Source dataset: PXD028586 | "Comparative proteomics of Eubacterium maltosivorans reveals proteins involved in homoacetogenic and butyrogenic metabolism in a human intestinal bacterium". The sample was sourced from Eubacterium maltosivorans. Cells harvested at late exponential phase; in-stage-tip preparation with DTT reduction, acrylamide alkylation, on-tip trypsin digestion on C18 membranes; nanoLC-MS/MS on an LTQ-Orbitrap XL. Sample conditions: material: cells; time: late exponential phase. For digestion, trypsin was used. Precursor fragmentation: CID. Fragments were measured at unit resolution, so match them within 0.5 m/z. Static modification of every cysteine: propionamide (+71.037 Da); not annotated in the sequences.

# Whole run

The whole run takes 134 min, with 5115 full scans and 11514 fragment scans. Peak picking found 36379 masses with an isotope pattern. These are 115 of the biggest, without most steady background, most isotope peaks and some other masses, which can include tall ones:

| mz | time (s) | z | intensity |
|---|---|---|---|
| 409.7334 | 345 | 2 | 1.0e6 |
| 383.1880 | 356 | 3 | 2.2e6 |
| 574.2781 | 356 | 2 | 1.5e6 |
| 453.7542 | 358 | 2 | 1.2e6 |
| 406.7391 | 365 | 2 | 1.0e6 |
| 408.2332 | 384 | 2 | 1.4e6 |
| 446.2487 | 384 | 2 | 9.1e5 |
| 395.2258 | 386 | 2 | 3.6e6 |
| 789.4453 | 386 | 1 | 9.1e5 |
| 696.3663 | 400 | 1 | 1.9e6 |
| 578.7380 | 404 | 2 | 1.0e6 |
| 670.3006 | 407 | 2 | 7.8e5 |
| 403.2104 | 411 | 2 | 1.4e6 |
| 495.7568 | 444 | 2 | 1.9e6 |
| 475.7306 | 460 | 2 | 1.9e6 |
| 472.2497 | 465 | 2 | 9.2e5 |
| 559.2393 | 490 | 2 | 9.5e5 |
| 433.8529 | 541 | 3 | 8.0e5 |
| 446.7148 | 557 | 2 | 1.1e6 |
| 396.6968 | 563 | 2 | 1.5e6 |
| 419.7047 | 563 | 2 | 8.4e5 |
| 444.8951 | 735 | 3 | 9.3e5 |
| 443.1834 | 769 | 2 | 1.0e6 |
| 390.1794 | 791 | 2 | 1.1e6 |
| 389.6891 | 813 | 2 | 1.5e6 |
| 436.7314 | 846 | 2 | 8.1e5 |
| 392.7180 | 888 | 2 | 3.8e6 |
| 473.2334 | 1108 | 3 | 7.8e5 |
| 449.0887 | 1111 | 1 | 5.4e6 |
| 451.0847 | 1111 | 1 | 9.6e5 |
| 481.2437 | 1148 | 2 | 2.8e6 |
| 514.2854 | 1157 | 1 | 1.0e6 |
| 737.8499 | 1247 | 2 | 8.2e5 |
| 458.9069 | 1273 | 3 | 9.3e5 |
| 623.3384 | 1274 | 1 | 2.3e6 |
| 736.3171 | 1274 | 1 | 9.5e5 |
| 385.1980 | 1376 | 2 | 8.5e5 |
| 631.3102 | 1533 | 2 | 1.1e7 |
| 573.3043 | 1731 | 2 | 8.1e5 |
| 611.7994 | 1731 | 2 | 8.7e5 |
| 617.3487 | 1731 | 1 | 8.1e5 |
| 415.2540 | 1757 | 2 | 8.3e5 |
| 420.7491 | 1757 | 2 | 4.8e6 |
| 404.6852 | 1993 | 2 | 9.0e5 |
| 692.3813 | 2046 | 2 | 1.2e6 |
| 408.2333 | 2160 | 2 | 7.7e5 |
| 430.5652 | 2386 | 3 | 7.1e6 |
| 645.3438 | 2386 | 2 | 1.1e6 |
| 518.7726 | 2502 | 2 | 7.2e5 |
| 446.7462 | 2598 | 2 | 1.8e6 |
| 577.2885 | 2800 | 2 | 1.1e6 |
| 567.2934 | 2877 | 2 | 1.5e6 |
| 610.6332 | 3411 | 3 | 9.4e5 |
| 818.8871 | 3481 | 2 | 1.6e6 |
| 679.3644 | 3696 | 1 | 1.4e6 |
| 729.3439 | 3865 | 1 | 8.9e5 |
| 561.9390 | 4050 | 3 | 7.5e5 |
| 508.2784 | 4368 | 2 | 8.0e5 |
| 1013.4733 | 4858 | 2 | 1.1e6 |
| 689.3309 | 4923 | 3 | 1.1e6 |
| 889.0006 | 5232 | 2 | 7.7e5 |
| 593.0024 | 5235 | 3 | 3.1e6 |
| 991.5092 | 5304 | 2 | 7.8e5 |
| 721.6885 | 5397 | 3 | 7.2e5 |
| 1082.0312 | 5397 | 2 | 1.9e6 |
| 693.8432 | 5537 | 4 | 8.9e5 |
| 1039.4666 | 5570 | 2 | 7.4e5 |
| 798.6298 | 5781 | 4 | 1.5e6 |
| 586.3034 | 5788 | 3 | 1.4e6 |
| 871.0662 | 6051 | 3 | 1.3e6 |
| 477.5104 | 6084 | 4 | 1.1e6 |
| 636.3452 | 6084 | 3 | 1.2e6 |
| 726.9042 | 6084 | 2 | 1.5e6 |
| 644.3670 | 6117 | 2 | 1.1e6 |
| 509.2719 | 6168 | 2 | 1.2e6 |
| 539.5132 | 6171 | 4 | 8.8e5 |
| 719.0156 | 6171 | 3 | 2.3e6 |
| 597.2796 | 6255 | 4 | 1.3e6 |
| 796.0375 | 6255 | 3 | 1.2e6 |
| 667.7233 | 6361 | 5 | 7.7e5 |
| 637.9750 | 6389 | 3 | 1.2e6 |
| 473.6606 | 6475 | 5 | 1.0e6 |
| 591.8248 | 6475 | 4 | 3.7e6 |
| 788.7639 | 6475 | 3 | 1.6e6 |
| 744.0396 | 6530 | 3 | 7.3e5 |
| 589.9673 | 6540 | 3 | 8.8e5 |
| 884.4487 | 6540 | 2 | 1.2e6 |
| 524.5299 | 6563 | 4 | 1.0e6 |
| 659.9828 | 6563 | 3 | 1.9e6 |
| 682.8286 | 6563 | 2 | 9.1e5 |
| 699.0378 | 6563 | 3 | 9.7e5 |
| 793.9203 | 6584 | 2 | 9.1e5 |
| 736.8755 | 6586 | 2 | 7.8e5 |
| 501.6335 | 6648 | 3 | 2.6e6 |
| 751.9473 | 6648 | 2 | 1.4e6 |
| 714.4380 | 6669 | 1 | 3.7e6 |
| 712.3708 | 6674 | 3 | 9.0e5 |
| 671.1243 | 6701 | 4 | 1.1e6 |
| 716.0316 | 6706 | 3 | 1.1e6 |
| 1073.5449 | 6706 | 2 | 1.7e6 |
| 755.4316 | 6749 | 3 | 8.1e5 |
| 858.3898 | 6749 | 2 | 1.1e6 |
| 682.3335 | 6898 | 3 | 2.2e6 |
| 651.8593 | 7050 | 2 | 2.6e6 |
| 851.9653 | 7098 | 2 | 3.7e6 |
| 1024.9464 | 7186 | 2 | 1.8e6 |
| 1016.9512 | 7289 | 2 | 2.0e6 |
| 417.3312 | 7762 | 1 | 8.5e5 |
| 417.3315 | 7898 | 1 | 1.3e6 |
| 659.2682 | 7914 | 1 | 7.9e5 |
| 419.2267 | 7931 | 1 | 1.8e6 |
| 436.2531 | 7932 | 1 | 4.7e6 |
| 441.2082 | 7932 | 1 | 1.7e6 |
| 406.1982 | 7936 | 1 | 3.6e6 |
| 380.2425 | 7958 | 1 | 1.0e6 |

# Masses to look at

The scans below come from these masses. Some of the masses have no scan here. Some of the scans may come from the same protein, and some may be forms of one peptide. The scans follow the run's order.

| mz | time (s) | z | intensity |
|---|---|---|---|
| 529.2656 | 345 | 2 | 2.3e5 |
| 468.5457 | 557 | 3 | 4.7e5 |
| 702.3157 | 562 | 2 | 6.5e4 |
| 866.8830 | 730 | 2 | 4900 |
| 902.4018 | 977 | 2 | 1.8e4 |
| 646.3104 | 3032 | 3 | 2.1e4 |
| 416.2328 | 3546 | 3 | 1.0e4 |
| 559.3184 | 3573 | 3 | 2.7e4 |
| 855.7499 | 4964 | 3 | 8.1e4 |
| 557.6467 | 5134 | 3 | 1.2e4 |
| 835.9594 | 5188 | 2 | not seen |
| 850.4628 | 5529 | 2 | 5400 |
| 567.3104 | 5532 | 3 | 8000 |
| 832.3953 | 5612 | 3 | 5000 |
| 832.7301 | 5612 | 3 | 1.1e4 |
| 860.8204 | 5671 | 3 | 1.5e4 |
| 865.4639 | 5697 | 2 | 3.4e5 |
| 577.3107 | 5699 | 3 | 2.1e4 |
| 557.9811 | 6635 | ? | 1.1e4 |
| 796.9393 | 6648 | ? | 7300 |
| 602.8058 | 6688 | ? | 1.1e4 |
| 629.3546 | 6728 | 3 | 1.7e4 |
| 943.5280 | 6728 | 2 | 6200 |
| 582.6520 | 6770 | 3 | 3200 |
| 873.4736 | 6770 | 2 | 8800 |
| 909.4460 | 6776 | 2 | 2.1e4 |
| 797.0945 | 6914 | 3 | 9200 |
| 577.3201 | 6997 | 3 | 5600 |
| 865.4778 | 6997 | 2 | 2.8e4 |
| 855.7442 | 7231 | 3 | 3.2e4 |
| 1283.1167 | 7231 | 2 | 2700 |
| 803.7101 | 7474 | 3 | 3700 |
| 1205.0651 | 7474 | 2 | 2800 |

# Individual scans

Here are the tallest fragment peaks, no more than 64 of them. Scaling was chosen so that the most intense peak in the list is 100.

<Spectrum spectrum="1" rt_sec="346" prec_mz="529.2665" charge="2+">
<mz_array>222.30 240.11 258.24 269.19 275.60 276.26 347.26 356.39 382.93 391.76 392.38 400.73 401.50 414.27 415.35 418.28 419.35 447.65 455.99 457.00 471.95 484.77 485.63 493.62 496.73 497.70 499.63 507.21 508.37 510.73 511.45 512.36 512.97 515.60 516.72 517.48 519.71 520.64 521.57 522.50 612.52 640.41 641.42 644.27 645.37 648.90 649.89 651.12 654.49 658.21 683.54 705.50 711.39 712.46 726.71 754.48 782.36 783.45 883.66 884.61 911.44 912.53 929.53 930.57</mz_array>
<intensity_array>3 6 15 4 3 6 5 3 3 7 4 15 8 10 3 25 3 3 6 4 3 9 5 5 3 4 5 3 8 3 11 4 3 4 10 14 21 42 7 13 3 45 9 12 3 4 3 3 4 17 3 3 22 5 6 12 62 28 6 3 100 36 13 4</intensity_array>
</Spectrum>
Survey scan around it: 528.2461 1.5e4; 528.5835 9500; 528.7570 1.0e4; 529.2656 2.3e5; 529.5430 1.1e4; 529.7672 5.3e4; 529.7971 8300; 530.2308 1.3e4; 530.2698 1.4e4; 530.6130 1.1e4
Possible peptides: {"AGERPEAAEK": "very strong"}
Protein: PTS glucose transporter subunit IIA (CPZ25_020425, A0A4P9CF28)
Fragment annotation:
- b9, 911.44
- b8, 782.36
- b6, 640.41
- prec-H2O++, 520.64
- b9 13C, 912.53
- y4, 418.28
- b7, 711.39
- b3 or y2-H2O, 258.24
- y7++, 400.73
- y8, 929.53
- y6, 644.27
- a8, 754.48
- b5, 511.45
- b4, 414.27
- b6 13C, 641.42
- y9-H2O++, 484.77
- y2, 276.26
- b3-H2O, 240.11
- y3, 347.26
- b7 13C, 712.46
- y8 13C, 930.57
- b5 13C, 512.36
- y6 13C, 645.37
- y4 13C, 419.35
- b4 13C, 415.35

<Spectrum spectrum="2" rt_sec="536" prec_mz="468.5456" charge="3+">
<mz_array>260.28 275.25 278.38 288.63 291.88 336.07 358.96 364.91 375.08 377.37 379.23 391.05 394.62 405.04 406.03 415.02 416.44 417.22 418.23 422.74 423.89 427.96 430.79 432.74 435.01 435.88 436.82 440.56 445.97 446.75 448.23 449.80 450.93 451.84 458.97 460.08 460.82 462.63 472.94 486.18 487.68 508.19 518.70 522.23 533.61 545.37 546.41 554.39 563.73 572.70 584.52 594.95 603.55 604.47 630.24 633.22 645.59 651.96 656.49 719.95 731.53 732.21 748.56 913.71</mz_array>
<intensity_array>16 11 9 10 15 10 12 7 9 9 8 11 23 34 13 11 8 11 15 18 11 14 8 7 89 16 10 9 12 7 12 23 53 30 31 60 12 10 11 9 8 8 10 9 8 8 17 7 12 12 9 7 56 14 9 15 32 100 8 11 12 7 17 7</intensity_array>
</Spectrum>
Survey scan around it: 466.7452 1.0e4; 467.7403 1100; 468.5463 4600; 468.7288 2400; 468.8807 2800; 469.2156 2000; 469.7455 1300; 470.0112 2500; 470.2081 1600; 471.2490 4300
Possible peptides: {"TPGREDDDEEIK": "very strong"}
Protein: PTS glucose transporter subunit IIA (CPZ25_020425, A0A4P9CF28)
Fragment annotation:
- y11++, 651.96
- y11+++ or b8-H2O++, 435.01
- y10++, 603.55
- y6, 748.56
- y2, 260.28
- y5, 633.22
- b10++, 572.70
- y6++, 375.08
- b6, 656.49
- b9++, 508.19

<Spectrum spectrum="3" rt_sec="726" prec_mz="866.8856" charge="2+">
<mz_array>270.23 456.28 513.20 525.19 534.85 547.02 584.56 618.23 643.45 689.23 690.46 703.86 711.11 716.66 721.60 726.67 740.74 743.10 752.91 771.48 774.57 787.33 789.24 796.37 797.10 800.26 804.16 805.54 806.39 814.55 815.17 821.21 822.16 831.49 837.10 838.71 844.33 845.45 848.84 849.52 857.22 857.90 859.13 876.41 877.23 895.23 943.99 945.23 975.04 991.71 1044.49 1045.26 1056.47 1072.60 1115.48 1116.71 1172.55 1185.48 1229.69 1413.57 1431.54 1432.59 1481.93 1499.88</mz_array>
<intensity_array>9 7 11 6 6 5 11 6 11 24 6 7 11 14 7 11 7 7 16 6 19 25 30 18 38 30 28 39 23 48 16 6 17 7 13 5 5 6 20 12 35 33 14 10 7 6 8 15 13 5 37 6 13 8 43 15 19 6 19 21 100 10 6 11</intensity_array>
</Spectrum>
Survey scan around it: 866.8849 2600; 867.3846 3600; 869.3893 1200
Possible peptides: {"KNSGGTEDSPAAGGSDPVS": "strong"}
Protein: PTS glucose transporter subunit IIA (CPZ25_020425, A0A4P9CF28)
Fragment annotation:
- b16, 1431.54
- b18++, 814.55
- b12, 1115.48
- b18-H2O++, 805.54
- b11, 1044.49
- y10, 857.22
- prec-H2O++, 857.90
- b8, 789.24
- y8, 689.23
- b16-H2O, 1413.57
- b13, 1172.55
- b14, 1229.69
- b9, 876.41
- b16 13C, 1432.59
- b8-H2O, 771.48
- y7, 618.23

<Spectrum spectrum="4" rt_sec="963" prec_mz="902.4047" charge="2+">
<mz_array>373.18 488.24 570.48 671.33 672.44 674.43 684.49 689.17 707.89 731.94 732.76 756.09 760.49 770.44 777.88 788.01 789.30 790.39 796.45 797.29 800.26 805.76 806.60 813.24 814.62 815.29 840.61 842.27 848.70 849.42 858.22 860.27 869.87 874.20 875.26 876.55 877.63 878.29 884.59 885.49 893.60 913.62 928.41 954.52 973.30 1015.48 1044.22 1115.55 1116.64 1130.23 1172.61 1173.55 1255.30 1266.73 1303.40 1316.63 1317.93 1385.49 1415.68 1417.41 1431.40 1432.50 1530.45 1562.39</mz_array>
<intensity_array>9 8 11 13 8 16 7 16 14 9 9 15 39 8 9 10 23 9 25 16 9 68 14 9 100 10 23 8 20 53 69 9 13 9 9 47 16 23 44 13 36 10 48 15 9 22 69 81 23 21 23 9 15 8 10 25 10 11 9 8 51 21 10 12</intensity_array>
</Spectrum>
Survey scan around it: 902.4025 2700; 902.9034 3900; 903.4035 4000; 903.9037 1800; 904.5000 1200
Relative to scan 3, the neutral mass is about 71.04 Da heavier. Shared peaks include that scan's b8, b9, b11, b12, b13, b16 and b18++. Shifted by that mass: scan 3's y7 to 689.17 (y8 here), y8 to 760.49 (y9 here), y10 to 928.41 (y11 here).
Possible peptides: {"KNSGGTEDSPAAGGSDPVSA": "very strong"}
Protein: PTS glucose transporter subunit IIA (CPZ25_020425, A0A4P9CF28)
Fragment annotation:
- b18++, 814.62
- b12, 1115.55
- b11, 1044.22
- b19++ or b9-H2O, 858.22
- b16, 1431.40
- y11, 928.41
- b9, 876.55
- y9, 760.49
- prec-H2O++, 893.60
- b15, 1316.63
- b13, 1172.61
- b8, 789.30
- b12 13C, 1116.64
- y12, 1015.48
- b16 13C, 1432.50
- b7, 674.43
- y8, 689.17
- b9 13C, 877.63
- y8-H2O, 671.33
- y4, 373.18
- b13 13C, 1173.55
- b10, 973.30
- b8 13C, 790.39
- y5, 488.24
- y16, 1417.41

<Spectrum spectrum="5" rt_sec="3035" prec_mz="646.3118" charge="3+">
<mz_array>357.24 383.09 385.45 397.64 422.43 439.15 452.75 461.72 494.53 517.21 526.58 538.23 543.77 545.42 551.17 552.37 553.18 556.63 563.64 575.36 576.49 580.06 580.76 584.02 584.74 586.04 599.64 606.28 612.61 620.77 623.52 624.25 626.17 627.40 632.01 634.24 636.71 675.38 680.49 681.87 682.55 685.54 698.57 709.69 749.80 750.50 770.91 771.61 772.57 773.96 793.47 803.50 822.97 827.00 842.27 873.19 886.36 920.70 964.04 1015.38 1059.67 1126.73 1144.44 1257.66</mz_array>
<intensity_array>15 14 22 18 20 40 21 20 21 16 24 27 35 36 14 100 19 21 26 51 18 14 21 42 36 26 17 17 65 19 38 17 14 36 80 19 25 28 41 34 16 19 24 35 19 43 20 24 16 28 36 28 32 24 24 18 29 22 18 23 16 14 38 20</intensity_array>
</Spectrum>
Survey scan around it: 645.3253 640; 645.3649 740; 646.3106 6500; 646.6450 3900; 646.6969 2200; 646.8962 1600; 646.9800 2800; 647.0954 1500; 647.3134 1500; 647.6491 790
Possible peptides: {"TPGREDDDEEIKLYTR": "very strong"}
Protein: PTS glucose transporter subunit IIA (CPZ25_020425, A0A4P9CF28)
Fragment annotation:
- y4, 552.37
- y15+++, 612.61
- y9++, 584.02
- y5, 680.49
- y3, 439.15
- b10, 1144.44
- y6, 793.47
- b8, 886.36
- y8++, 526.58
- b9, 1015.38
- b11, 1257.66
- b13++, 749.80
- y4 13C, 553.18

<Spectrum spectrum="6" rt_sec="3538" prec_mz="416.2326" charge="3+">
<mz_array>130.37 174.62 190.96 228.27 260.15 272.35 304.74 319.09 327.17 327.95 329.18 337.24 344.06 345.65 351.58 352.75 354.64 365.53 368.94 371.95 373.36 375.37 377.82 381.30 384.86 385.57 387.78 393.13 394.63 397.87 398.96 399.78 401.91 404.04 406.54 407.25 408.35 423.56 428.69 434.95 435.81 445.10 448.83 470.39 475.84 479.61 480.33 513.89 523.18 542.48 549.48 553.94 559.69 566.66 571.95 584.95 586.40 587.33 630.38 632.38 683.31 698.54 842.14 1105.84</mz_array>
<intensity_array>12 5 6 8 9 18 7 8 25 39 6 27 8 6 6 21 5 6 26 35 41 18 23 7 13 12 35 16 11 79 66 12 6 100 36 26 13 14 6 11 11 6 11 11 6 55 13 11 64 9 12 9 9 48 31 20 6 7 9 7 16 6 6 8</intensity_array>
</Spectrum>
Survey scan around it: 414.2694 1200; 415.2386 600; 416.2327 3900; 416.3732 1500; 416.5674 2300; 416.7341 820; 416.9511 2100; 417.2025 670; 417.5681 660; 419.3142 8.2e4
Possible peptides: {"DSSLVKEDLLK": "strong"}
Protein: PTS glucose transporter subunit IIA (CPZ25_020425, A0A4P9CF28)
Fragment annotation:
- y9++, 523.18
- y8++, 479.61
- y10++, 566.66
- y3 or y6++, 373.36
- y9-H2O++, 513.89
- y4-H2O or y8-H2O++, 470.39
- b6, 630.38
- y2, 260.15
- b8-H2O++, 428.69

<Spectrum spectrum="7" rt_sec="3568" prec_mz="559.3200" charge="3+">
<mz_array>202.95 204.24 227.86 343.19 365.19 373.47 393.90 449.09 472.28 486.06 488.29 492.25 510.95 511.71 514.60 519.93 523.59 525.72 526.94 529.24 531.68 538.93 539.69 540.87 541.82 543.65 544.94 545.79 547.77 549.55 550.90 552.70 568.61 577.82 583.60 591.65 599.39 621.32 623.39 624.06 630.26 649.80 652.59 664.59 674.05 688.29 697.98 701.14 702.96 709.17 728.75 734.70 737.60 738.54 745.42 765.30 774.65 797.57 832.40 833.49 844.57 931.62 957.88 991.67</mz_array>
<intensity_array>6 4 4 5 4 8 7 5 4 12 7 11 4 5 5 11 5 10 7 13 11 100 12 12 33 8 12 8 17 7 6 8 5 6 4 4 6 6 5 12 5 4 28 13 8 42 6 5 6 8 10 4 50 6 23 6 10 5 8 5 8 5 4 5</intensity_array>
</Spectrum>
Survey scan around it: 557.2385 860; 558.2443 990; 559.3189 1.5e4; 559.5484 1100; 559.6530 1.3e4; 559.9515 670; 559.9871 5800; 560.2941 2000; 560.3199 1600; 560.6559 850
Possible peptides: {"TTVKDSSLVKEDLLK": "very strong"}
Protein: PTS glucose transporter subunit IIA (CPZ25_020425, A0A4P9CF28)
Fragment annotation:
- y13++, 737.60
- y12++, 688.29
- b12++, 652.59
- y6, 745.42
- y11++, 624.06
- y13+++, 492.25
- y14+++, 525.72
- y7, 844.57
- y6++ or y3, 373.47
- b8, 832.40
- y4, 488.29
- y5-H2O, 599.39
- b2, 202.95
- b8 13C, 833.49
- b9, 931.62

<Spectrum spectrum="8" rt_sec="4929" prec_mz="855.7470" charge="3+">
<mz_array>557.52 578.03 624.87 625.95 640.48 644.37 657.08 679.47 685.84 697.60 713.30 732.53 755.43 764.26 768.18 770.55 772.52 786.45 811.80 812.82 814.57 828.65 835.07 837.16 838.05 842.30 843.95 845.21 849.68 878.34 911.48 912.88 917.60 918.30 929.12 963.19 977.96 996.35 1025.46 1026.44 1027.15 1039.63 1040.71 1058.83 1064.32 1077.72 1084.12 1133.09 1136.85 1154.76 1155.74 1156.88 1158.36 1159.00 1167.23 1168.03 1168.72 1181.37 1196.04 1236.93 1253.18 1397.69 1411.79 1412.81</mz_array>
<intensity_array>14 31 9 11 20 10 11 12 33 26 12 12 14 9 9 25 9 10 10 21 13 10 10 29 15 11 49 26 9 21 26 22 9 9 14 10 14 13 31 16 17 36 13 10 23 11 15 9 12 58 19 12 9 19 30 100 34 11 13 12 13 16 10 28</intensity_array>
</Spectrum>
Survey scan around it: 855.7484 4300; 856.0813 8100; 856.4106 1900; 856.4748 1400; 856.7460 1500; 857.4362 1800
Possible peptides: {"AGERPEAAEKNGTVEFFSSPIDGR with an M+1 precursor": "weak", "AGERPEAAEKN(deam)GTVEFFSSPIDGR": "very weak"}
Either deamidation, or the instrument picked a heavier isotope.
Protein: PTS glucose transporter subunit IIA (CPZ25_020425, A0A4P9CF28)
Fragment annotation for the first candidate:
- y10, 1154.76
- b16++, 843.95
- b10, 1039.63
- y9, 1025.46
- b22++, 1167.23
- b9, 911.48
- b15++, 770.55
- y8, 878.34
- b6, 640.48
- y10 13C, 1155.74
- y9 13C, 1026.44
- y5, 557.52
- b23++, 1196.04
- b10 13C, 1040.71
- y18++, 963.19
- y6, 644.37
- y13, 1411.79
- b17++, 917.60
- prec-H2O+++, 849.68

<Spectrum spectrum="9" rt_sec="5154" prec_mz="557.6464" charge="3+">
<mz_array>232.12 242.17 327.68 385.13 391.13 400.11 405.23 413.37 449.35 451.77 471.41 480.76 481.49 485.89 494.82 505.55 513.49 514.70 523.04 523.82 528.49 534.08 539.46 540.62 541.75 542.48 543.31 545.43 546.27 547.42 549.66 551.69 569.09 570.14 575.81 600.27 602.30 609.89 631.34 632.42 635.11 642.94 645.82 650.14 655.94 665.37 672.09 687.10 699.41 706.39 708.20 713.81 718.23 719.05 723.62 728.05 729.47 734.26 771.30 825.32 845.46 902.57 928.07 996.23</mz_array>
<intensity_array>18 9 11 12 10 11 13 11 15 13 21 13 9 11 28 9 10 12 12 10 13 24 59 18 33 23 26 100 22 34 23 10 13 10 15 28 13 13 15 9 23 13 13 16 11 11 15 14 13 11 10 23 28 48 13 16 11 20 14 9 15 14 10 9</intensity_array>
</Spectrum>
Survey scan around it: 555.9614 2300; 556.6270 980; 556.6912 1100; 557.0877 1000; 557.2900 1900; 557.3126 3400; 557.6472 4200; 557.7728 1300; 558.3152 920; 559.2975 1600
Possible peptides: {"GQGVQVIYGPTVPNIK with an M+1 precursor": "moderate"}
Protein: PTS glucose transporter subunit IIA (CPZ25_020425, A0A4P9CF28), if the peptide is right
Fragment annotation:
- b11-H2O++, 541.75
- y9++, 494.82
- y4, 471.41
- b8, 845.46
- b9, 902.57
- b9++, 451.77
- b7-NH3 or y12++, 665.37
- y8++, 413.37
- y2-H2O, 242.17

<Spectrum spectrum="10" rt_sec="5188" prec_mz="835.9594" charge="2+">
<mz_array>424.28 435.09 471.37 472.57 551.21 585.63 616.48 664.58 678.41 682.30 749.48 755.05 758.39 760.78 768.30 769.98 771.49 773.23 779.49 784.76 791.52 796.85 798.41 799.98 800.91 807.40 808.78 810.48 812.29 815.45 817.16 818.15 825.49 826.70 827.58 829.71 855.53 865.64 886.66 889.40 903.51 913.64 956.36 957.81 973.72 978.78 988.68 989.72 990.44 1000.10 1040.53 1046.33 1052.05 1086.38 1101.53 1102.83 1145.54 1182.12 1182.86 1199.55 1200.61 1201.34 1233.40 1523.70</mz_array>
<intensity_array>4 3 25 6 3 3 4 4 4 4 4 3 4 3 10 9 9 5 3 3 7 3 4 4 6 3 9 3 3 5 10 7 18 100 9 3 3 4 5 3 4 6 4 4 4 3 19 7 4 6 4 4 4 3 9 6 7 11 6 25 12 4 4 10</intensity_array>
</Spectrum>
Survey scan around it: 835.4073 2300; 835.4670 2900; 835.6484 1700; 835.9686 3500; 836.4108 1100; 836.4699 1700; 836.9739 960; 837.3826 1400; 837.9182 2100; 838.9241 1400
Possible peptides: {"GQGVQVIYGPTVPNIK with an M+1 precursor": "moderate"}
Protein: PTS glucose transporter subunit IIA (CPZ25_020425, A0A4P9CF28), if the peptide is right
Fragment annotation:
- prec-H2O++, 826.70
- b12, 1199.55
- y4, 471.37
- y9, 988.68
- y8, 825.49
- y7, 768.30
- b15, 1523.70
- y10, 1101.53
- y9 13C, 989.72
- y4 13C, 472.57
- b7, 682.30
- y8-H2O, 807.40

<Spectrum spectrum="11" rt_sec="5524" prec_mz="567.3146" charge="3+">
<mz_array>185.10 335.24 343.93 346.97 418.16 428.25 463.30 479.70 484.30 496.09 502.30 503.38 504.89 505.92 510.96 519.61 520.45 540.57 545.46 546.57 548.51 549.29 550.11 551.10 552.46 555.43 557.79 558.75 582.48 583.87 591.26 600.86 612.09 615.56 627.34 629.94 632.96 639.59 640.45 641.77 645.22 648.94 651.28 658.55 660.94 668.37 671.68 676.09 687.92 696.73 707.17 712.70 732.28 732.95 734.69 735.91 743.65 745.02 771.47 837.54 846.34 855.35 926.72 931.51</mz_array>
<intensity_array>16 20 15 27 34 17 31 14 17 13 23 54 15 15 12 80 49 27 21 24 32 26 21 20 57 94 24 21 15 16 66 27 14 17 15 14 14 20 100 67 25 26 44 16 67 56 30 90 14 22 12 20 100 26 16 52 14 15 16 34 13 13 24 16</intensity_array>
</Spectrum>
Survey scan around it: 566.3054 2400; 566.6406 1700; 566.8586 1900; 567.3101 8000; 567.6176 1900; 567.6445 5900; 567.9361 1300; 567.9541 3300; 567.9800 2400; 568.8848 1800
Possible peptides: {"QIVTAVADGAIAATAAEK": "strong"}
Protein: FAD-binding protein (CPZ25_014275, A0A4P9CA20)
Fragment annotation:
- b14++, 641.77
- y7, 660.94
- b13++, 591.26
- b15-H2O++, 668.37
- y4, 418.16
- y3, 346.97
- b16++, 712.70
- b9++, 428.25
- y14++, 629.94
- b6, 612.09
- b14-H2O++, 632.96
- b5-NH3, 496.09
- b9, 855.35

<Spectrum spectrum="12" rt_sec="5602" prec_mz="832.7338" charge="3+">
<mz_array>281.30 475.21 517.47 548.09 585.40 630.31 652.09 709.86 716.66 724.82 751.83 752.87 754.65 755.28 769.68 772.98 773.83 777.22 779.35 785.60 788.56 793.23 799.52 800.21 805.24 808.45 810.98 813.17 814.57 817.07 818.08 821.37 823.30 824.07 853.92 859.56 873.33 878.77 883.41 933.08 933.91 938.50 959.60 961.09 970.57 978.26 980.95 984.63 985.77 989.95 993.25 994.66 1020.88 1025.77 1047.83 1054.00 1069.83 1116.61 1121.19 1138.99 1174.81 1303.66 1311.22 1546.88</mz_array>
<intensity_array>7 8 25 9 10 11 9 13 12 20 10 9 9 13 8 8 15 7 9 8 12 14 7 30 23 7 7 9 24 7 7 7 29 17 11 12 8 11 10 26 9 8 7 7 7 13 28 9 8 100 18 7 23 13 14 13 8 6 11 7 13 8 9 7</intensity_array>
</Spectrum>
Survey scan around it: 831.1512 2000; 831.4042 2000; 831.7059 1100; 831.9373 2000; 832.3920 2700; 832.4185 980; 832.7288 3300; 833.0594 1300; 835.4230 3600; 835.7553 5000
Possible peptides: {"TPAAPEPEAEAPQGAEDGFIPAAMK with an M+1 precursor": "strong"}
Protein: FAD-binding protein (CPZ25_014275, A0A4P9CA20)
Fragment annotation:
- b20++, 989.95
- b20-H2O++, 980.95
- b10, 993.25
- b16++, 773.83
- b8, 793.23
- b24++, 1174.81
- y14++, 716.66
- y6, 630.31
- y15++, 751.83
- y9++, 475.21
- y7, 777.22

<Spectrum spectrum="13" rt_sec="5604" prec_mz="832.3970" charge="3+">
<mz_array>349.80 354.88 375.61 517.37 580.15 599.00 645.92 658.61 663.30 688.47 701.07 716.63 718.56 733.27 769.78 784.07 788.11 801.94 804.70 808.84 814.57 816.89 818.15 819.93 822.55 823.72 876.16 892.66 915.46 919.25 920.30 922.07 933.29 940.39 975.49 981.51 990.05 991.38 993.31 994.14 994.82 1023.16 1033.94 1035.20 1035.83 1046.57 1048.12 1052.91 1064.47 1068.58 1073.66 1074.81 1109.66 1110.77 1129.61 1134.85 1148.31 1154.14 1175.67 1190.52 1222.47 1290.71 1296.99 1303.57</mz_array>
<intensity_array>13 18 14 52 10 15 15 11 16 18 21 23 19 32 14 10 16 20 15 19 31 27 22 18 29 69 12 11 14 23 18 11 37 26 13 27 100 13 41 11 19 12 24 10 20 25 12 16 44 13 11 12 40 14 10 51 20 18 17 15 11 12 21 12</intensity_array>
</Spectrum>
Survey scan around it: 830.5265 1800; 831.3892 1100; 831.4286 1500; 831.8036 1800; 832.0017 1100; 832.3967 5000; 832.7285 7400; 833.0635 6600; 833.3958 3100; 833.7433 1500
Possible peptides: {"TPAAPEPEAEAPQGAEDGFIPAAMK": "weak"}
Protein: FAD-binding protein (CPZ25_014275, A0A4P9CA20), if the peptide is right
Fragment annotation:
- b20++, 990.05
- y5, 517.37
- b11, 1064.47
- b10, 993.31
- b23++, 1109.66
- b19++, 933.29
- b17-H2O++, 822.55
- y16++, 816.89
- y14++, 716.63
- b10-H2O, 975.49
- b10 13C, 994.14

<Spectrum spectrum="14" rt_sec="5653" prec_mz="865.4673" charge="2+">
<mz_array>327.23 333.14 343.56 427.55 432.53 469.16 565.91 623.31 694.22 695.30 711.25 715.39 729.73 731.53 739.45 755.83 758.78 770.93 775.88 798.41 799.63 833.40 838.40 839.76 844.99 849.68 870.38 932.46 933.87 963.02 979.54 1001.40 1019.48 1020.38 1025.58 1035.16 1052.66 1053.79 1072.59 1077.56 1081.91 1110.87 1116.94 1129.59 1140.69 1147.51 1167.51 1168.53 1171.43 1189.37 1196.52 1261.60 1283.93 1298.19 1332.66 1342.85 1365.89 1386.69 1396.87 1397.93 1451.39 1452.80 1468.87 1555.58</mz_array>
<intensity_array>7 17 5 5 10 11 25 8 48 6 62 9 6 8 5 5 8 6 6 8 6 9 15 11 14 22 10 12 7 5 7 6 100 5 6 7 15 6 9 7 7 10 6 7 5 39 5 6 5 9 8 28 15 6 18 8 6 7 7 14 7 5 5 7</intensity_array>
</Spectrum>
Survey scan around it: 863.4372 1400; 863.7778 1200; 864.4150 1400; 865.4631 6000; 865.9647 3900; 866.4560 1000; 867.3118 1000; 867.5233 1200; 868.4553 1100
Possible peptides: {"AAALAANQPFTEIVASR": "very strong"}
Protein: PTS glucose transporter subunit IIA (CPZ25_020425, A0A4P9CF28)
Fragment annotation:
- y9, 1019.48
- b8, 711.25
- b8-NH3, 694.22
- y10, 1147.51
- y11, 1261.60
- y12, 1332.66
- y3, 333.14
- b14, 1397.93
- b6, 469.16
- y14++, 758.78
- y13-NH3, 1386.69
- b4, 327.23
- b16, 1555.58
- y10-H2O, 1129.59
- y9-H2O, 1001.40
- b12-NH3, 1168.53
- b8-NH3 13C, 695.30
- b15, 1468.87
- y9 13C, 1020.38
- b12-H2O, 1167.51

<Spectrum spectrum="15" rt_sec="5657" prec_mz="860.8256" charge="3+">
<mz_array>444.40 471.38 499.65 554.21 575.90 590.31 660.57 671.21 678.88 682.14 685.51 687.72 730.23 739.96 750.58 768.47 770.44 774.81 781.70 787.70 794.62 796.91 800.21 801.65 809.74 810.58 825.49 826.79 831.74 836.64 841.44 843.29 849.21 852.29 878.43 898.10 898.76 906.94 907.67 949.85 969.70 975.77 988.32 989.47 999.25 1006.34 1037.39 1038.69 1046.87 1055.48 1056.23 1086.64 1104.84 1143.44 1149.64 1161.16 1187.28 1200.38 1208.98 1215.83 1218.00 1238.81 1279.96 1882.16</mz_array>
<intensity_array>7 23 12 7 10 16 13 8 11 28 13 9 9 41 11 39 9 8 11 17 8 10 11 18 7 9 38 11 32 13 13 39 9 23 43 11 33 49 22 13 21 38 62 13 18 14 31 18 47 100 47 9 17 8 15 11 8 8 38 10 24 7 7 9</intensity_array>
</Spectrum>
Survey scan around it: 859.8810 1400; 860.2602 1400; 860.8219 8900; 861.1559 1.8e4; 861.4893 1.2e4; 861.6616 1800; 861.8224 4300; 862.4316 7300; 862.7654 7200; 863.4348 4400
Possible peptides: {"QSGAAGVVIKGQGVQVIYGPTVPNIK": "strong"}
Protein: PTS glucose transporter subunit IIA (CPZ25_020425, A0A4P9CF28)
Fragment annotation:
- y20++ or b22++, 1055.48
- y9, 988.32
- b19++, 906.94
- b18++, 878.43
- y7, 768.47
- y8, 825.49
- b15-H2O++, 682.14
- b25++ or y25-H2O++, 1218.00
- y4, 471.38
- b21++, 1006.34
- y9 13C, 989.47
- b24++, 1161.16
- b19-H2O++, 898.10
- y7-H2O, 750.58
- b17++, 796.91
- y23+++, 770.44
- y6 or y19+++, 671.21
- b7-NH3, 554.21
- a6, 444.40

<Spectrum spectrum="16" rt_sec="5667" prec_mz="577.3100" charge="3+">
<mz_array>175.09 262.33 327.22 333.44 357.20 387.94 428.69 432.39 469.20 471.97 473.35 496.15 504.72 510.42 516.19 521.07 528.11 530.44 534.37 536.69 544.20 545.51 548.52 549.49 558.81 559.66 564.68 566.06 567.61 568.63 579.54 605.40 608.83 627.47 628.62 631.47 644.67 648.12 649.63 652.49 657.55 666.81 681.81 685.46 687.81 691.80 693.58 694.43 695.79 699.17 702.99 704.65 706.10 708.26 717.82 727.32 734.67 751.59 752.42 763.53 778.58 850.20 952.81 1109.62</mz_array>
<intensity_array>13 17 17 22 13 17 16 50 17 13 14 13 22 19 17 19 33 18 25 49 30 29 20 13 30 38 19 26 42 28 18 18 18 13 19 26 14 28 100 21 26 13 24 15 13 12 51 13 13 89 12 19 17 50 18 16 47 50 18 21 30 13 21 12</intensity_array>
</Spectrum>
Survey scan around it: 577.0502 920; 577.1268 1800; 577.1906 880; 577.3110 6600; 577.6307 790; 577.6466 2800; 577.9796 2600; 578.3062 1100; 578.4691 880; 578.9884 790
Possible peptides: {"AAALAANQPFTEIVASR": "very strong"}
Protein: PTS glucose transporter subunit IIA (CPZ25_020425, A0A4P9CF28)
Fragment annotation:
- y13-H2O++ or b8-H2O, 693.58
- y4, 432.39
- b16++, 778.58
- y5, 545.51
- y11++, 631.47
- y3, 333.44
- y9++, 510.42
- y2, 262.33
- b4, 327.22
- y1, 175.09

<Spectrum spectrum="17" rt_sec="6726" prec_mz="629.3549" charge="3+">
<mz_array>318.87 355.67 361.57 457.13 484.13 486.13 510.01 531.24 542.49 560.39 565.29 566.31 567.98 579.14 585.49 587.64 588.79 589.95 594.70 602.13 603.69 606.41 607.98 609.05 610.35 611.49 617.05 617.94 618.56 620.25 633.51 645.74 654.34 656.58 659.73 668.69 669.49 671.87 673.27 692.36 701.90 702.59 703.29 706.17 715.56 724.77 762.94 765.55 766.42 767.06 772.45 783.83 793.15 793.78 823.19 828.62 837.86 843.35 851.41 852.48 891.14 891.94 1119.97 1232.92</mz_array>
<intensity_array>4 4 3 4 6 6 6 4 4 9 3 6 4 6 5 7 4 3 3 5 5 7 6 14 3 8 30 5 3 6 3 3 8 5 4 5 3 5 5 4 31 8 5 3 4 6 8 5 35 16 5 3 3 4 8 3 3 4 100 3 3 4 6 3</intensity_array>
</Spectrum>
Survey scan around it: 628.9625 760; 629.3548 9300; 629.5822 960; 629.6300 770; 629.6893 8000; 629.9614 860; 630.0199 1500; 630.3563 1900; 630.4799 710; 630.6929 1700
Possible peptides: {"ALGLEGLLNAQGITTMKR": "strong"}
Protein: Type 1 encapsulin shell protein (CPZ25_005460, A0A4P9C5Y2)
Fragment annotation:
- y16++, 851.41
- y14++, 766.42
- y13++, 701.90
- y11++, 617.05
- y10++ or b12-H2O++, 560.39
- b7, 654.34
- b5, 484.13
- y12++, 673.27

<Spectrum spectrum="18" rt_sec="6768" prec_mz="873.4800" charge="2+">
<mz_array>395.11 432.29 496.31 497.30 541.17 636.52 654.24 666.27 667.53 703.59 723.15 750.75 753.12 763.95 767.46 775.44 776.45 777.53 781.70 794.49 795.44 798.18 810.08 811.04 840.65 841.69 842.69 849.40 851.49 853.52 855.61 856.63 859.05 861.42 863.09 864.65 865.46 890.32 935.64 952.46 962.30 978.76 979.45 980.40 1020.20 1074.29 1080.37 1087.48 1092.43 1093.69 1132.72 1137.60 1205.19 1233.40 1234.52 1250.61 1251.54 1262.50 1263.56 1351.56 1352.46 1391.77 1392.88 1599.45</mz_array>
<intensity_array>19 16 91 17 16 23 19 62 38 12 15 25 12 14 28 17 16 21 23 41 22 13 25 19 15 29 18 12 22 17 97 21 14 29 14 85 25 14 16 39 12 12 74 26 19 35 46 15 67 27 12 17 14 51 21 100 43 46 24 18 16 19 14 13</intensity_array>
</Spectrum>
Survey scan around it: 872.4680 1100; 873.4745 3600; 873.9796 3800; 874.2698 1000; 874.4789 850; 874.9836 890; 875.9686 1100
Possible peptides: {"ALGLEGLLNAQGITTM(ox)K": "very strong"}
Protein: Type 1 encapsulin shell protein (CPZ25_005460, A0A4P9C5Y2)
Fragment annotation:
- b13, 1250.61
- y4, 496.31
- prec-H2O++, 864.65
- y9, 979.45
- y10, 1092.43
- y6, 666.27
- b11, 1080.37
- y12, 1262.50
- b13 13C, 1251.54
- y7, 794.49
- b10, 952.46
- b8, 767.46
- y9 13C, 980.40
- y12 13C, 1263.56
- y7 13C, 795.44
- y3, 395.11
- y13, 1391.77
- b7, 654.24
- b14, 1351.56
- b12, 1137.60
- y4 13C, 497.30
- b14 13C, 1352.46
- b6, 541.17
- y13 13C, 1392.88
- y9-NH3, 962.30
- y14++, 753.12

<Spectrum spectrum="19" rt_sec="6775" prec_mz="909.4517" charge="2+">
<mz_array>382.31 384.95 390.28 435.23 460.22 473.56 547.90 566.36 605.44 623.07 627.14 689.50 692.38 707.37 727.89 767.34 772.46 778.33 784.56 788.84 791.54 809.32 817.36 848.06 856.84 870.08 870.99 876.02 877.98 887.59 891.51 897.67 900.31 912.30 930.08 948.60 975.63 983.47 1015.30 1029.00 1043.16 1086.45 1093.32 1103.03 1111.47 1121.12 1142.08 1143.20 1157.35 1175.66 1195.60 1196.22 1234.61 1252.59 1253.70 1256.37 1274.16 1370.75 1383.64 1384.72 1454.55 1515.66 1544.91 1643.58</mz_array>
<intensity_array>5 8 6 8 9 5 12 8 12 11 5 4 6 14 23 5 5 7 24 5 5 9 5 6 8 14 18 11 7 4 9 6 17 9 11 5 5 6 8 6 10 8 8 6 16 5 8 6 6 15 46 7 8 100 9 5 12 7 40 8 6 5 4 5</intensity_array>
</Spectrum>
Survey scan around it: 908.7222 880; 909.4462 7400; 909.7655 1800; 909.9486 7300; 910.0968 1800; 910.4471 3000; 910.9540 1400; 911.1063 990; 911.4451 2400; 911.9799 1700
Possible peptides: {"YSLAMGPDLYYQLQR": "very strong"}
Protein: Type 1 encapsulin shell protein (CPZ25_005460, A0A4P9C5Y2)
Fragment annotation:
- y10, 1252.59
- y9, 1195.60
- y11, 1383.64
- y13++, 784.56
- y12++, 727.89
- prec-H2O++, 900.31
- b10, 1111.47
- y5, 707.37
- b6, 623.07
- y10 13C, 1253.70
- y11 13C, 1384.72
- y10-H2O, 1234.61
- b5, 566.36
- b4, 435.23
- y7, 983.47
- y12, 1454.55
- b8-H2O, 817.36
- b13, 1515.66

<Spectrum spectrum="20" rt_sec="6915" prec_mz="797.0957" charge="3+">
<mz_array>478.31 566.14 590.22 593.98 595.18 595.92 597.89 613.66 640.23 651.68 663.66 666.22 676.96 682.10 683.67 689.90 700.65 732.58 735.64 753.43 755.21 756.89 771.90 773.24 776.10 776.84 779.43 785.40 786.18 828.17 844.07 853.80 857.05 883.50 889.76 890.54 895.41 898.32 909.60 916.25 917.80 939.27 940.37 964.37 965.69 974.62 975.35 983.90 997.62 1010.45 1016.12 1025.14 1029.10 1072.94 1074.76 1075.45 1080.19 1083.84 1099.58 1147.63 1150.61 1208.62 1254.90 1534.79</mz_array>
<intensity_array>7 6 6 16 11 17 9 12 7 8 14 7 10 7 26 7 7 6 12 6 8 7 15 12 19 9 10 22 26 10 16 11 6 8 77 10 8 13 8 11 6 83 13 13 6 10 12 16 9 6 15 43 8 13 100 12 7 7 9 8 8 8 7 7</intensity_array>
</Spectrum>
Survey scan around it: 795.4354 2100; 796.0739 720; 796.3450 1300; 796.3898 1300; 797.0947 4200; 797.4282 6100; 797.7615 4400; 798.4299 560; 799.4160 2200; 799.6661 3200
Possible peptides: {"QIVTAVADGAIAATAAEKYVAAER": "strong"}
Protein: FAD-binding protein (CPZ25_014275, A0A4P9CA20)
Fragment annotation:
- y22++, 1074.76
- y19++, 939.27
- y18++, 889.76
- y21++, 1025.14
- y21-H2O++, 1016.12
- y17++, 853.80
- y20++, 974.62
- y11, 1208.62
- y15, 1534.79
- y12++, 640.23
- y14++, 732.58

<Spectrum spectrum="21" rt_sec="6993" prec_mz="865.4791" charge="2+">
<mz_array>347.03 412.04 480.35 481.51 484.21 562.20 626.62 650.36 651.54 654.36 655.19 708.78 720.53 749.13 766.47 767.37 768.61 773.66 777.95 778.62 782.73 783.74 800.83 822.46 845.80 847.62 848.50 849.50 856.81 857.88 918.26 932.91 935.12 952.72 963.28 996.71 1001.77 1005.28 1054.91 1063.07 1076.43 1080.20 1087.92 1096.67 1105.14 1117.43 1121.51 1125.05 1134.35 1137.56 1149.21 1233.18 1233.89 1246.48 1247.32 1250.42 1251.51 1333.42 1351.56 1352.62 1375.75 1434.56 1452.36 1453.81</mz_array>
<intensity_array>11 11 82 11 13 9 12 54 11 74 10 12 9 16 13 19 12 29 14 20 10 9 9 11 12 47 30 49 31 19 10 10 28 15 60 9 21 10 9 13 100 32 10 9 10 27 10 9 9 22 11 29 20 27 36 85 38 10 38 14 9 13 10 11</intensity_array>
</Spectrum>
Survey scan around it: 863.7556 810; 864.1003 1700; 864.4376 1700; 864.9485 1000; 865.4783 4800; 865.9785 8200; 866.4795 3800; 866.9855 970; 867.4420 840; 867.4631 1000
Relative to scan 18, the neutral mass is about 16.00 Da lighter. The peaks in common include scan 18's b7, b8, b12, b13 and b14. Moved by the same mass: that scan's y4 to 480.35, y6 to 650.36, y9 to 963.28, y10 to 1076.43, y12 to 1246.48.
Possible peptides: {"ALGLEGLLNAQGITTMK": "very strong"}
Protein: Type 1 encapsulin shell protein (CPZ25_005460, A0A4P9C5Y2)
Fragment annotation:
- y10, 1076.43
- b13, 1250.42
- y4, 480.35
- b7, 654.36
- y9, 963.28
- y6, 650.36
- y8, 849.50
- b13 13C, 1251.51
- b14, 1351.56
- prec-H2O++, 856.81
- y15++, 773.66
- y12, 1246.48
- b12, 1137.56
- b8, 767.37
- b14 13C, 1352.62
- b15-H2O, 1434.56
- b5, 484.21
- y6 13C, 651.54
- y4 13C, 481.51
- b7 13C, 655.19
- y13, 1375.75

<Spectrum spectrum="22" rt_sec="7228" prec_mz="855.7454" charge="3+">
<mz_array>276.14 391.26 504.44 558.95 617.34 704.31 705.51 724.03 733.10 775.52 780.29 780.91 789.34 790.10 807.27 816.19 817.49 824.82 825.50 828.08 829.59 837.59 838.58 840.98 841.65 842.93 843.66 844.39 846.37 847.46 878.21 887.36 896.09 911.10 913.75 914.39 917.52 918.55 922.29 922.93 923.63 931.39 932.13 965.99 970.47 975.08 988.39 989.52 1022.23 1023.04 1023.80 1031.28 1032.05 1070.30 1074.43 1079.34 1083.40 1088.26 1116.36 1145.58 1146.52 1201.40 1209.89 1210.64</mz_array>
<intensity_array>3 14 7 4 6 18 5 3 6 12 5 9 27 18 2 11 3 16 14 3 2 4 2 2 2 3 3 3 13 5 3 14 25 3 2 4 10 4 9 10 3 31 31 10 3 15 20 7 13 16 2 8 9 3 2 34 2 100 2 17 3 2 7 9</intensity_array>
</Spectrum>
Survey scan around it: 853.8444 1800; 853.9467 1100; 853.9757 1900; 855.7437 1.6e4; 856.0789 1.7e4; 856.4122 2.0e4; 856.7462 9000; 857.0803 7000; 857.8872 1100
Possible peptides: {"REDWGTGENAFSNIAAAASLLDEK": "very strong"}
Protein: Type 1 encapsulin shell protein (CPZ25_005460, A0A4P9C5Y2)
Fragment annotation:
- b21++, 1088.26
- b21-H2O++, 1079.34
- b8 or b18++, 931.39
- b14++, 789.34
- b17++, 896.09
- y10, 988.39
- y6, 704.31
- b22++, 1145.58
- b15++, 824.82
- b19++, 975.08
- b17-NH3++ or b17-H2O++, 887.36
- y3, 391.26
- y8, 846.37
- y7, 775.52
- y9, 917.52
- b19-H2O++, 965.99
- y4, 504.44
- y10 13C, 989.52
- b13++, 733.10
- y5, 617.34
- y8 13C, 847.46
- b8-NH3, 914.39
- y9 13C, 918.55
- y18++, 911.10
- y2, 276.14
- y10-H2O, 970.47
- b10, 1116.36

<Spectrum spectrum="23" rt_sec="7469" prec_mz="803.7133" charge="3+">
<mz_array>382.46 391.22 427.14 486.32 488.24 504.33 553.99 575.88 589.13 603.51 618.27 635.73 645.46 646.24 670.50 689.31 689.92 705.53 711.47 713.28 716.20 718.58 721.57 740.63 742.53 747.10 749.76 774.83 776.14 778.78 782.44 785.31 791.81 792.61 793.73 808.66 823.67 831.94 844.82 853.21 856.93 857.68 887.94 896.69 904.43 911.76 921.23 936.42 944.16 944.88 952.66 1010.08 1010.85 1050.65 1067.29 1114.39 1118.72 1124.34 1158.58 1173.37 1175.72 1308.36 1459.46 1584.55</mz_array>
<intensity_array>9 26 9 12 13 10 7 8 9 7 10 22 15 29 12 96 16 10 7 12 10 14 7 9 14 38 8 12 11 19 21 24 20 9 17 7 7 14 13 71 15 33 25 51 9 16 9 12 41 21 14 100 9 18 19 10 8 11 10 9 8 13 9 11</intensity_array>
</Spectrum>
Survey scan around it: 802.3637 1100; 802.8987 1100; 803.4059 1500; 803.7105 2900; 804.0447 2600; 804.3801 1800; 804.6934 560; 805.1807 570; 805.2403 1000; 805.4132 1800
Relative to scan 22, the neutral mass is about 156.10 Da lighter. Shared peaks include that scan's y3 and y4. Shifted by that mass, divided by the ion's charge: scan 22's b14++ to 711.47 (b13++ here), b15++ to 747.10 (b14++ here), b19++ to 896.69 (b18++ here), b21++ to 1010.08 (b20++ here).
Possible peptides: {"EDWGTGENAFSNIAAAASLLDEK": "strong"}
Protein: Type 1 encapsulin shell protein (CPZ25_005460, A0A4P9C5Y2)
Fragment annotation:
- b20++, 1010.08
- b17++, 853.21
- b18++, 896.69
- b14++, 747.10
- b6, 646.24
- y3, 391.22
- b18-H2O++, 887.94
- b15++, 782.44
- b4, 488.24
- b12, 1308.36
- y4-H2O, 486.32
- y4, 504.33
- a6, 618.27
- b5, 589.13
- b13++, 711.47

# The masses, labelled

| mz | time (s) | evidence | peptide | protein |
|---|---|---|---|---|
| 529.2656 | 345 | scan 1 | AGERPEAAEK | PTS glucose transporter subunit IIA (A0A4P9CF28) |
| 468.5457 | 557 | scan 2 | TPGREDDDEEIK | PTS glucose transporter subunit IIA (A0A4P9CF28) |
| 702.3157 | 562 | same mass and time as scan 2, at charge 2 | TPGREDDDEEIK | PTS glucose transporter subunit IIA (A0A4P9CF28) |
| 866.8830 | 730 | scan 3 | KNSGGTEDSPAAGGSDPVS | PTS glucose transporter subunit IIA (A0A4P9CF28) |
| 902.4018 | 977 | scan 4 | KNSGGTEDSPAAGGSDPVSA | PTS glucose transporter subunit IIA (A0A4P9CF28) |
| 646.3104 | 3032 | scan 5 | TPGREDDDEEIKLYTR | PTS glucose transporter subunit IIA (A0A4P9CF28) |
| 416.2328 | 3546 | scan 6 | DSSLVKEDLLK | PTS glucose transporter subunit IIA (A0A4P9CF28) |
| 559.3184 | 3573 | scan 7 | TTVKDSSLVKEDLLK | PTS glucose transporter subunit IIA (A0A4P9CF28) |
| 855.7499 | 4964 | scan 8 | AGERPEAAEKNGTVEFFSSPIDGR with an M+1 precursor (uncertain) | PTS glucose transporter subunit IIA (A0A4P9CF28) |
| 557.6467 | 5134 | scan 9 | GQGVQVIYGPTVPNIK with an M+1 precursor (uncertain) | PTS glucose transporter subunit IIA (A0A4P9CF28), if the peptide is right |
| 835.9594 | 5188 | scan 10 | GQGVQVIYGPTVPNIK with an M+1 precursor (uncertain) | PTS glucose transporter subunit IIA (A0A4P9CF28), if the peptide is right |
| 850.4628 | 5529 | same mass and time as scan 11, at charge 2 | QIVTAVADGAIAATAAEK | FAD-binding protein (A0A4P9CA20) |
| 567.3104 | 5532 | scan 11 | QIVTAVADGAIAATAAEK | FAD-binding protein (A0A4P9CA20) |
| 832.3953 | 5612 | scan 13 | TPAAPEPEAEAPQGAEDGFIPAAMK (uncertain) | FAD-binding protein (A0A4P9CA20), if the peptide is right |
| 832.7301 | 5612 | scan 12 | TPAAPEPEAEAPQGAEDGFIPAAMK with an M+1 precursor | FAD-binding protein (A0A4P9CA20) |
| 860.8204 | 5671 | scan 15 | QSGAAGVVIKGQGVQVIYGPTVPNIK | PTS glucose transporter subunit IIA (A0A4P9CF28) |
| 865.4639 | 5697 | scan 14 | AAALAANQPFTEIVASR | PTS glucose transporter subunit IIA (A0A4P9CF28) |
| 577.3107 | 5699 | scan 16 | AAALAANQPFTEIVASR | PTS glucose transporter subunit IIA (A0A4P9CF28) |
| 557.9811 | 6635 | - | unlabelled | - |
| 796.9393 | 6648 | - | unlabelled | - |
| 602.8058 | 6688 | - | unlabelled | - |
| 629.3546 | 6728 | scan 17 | ALGLEGLLNAQGITTMKR | Type 1 encapsulin shell protein (A0A4P9C5Y2) |
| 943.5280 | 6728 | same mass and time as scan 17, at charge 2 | ALGLEGLLNAQGITTMKR | Type 1 encapsulin shell protein (A0A4P9C5Y2) |
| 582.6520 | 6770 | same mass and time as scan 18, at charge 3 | ALGLEGLLNAQGITTM(ox)K | Type 1 encapsulin shell protein (A0A4P9C5Y2) |
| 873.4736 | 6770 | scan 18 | ALGLEGLLNAQGITTM(ox)K | Type 1 encapsulin shell protein (A0A4P9C5Y2) |
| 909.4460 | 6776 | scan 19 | YSLAMGPDLYYQLQR | Type 1 encapsulin shell protein (A0A4P9C5Y2) |
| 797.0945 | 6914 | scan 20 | QIVTAVADGAIAATAAEKYVAAER | FAD-binding protein (A0A4P9CA20) |
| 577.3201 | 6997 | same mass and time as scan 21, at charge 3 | ALGLEGLLNAQGITTMK | Type 1 encapsulin shell protein (A0A4P9C5Y2) |
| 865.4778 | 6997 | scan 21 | ALGLEGLLNAQGITTMK | Type 1 encapsulin shell protein (A0A4P9C5Y2) |
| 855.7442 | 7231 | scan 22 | REDWGTGENAFSNIAAAASLLDEK | Type 1 encapsulin shell protein (A0A4P9C5Y2) |
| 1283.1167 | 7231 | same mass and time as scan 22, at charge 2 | REDWGTGENAFSNIAAAASLLDEK | Type 1 encapsulin shell protein (A0A4P9C5Y2) |
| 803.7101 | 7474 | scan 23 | EDWGTGENAFSNIAAAASLLDEK | Type 1 encapsulin shell protein (A0A4P9C5Y2) |
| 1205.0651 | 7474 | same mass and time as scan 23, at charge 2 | EDWGTGENAFSNIAAAASLLDEK | Type 1 encapsulin shell protein (A0A4P9C5Y2) |

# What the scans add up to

- Scans 1, 2, 3, 4, 5, 6, 7, 8, 14, 15 and 16: 10 peptides of PTS glucose transporter subunit IIA (CPZ25_020425, A0A4P9CF28). These scans cover residues 134-150, 449-464, 471-490, 514-554 and 581-604 of its 743 residues. Scans 9 and 10 may belong here too.
- Scans 11, 12 and 20: 3 peptides of FAD-binding protein (CPZ25_014275, A0A4P9CA20). These scans cover residues 288-311 and 326-350 of its 555 residues. Scan 13 may belong here too.
- Scans 17, 18, 19, 21, 22 and 23: 5 peptides of Type 1 encapsulin shell protein (CPZ25_005460, A0A4P9C5Y2). These scans cover residues 126-166 and 172-186 of its 269 residues.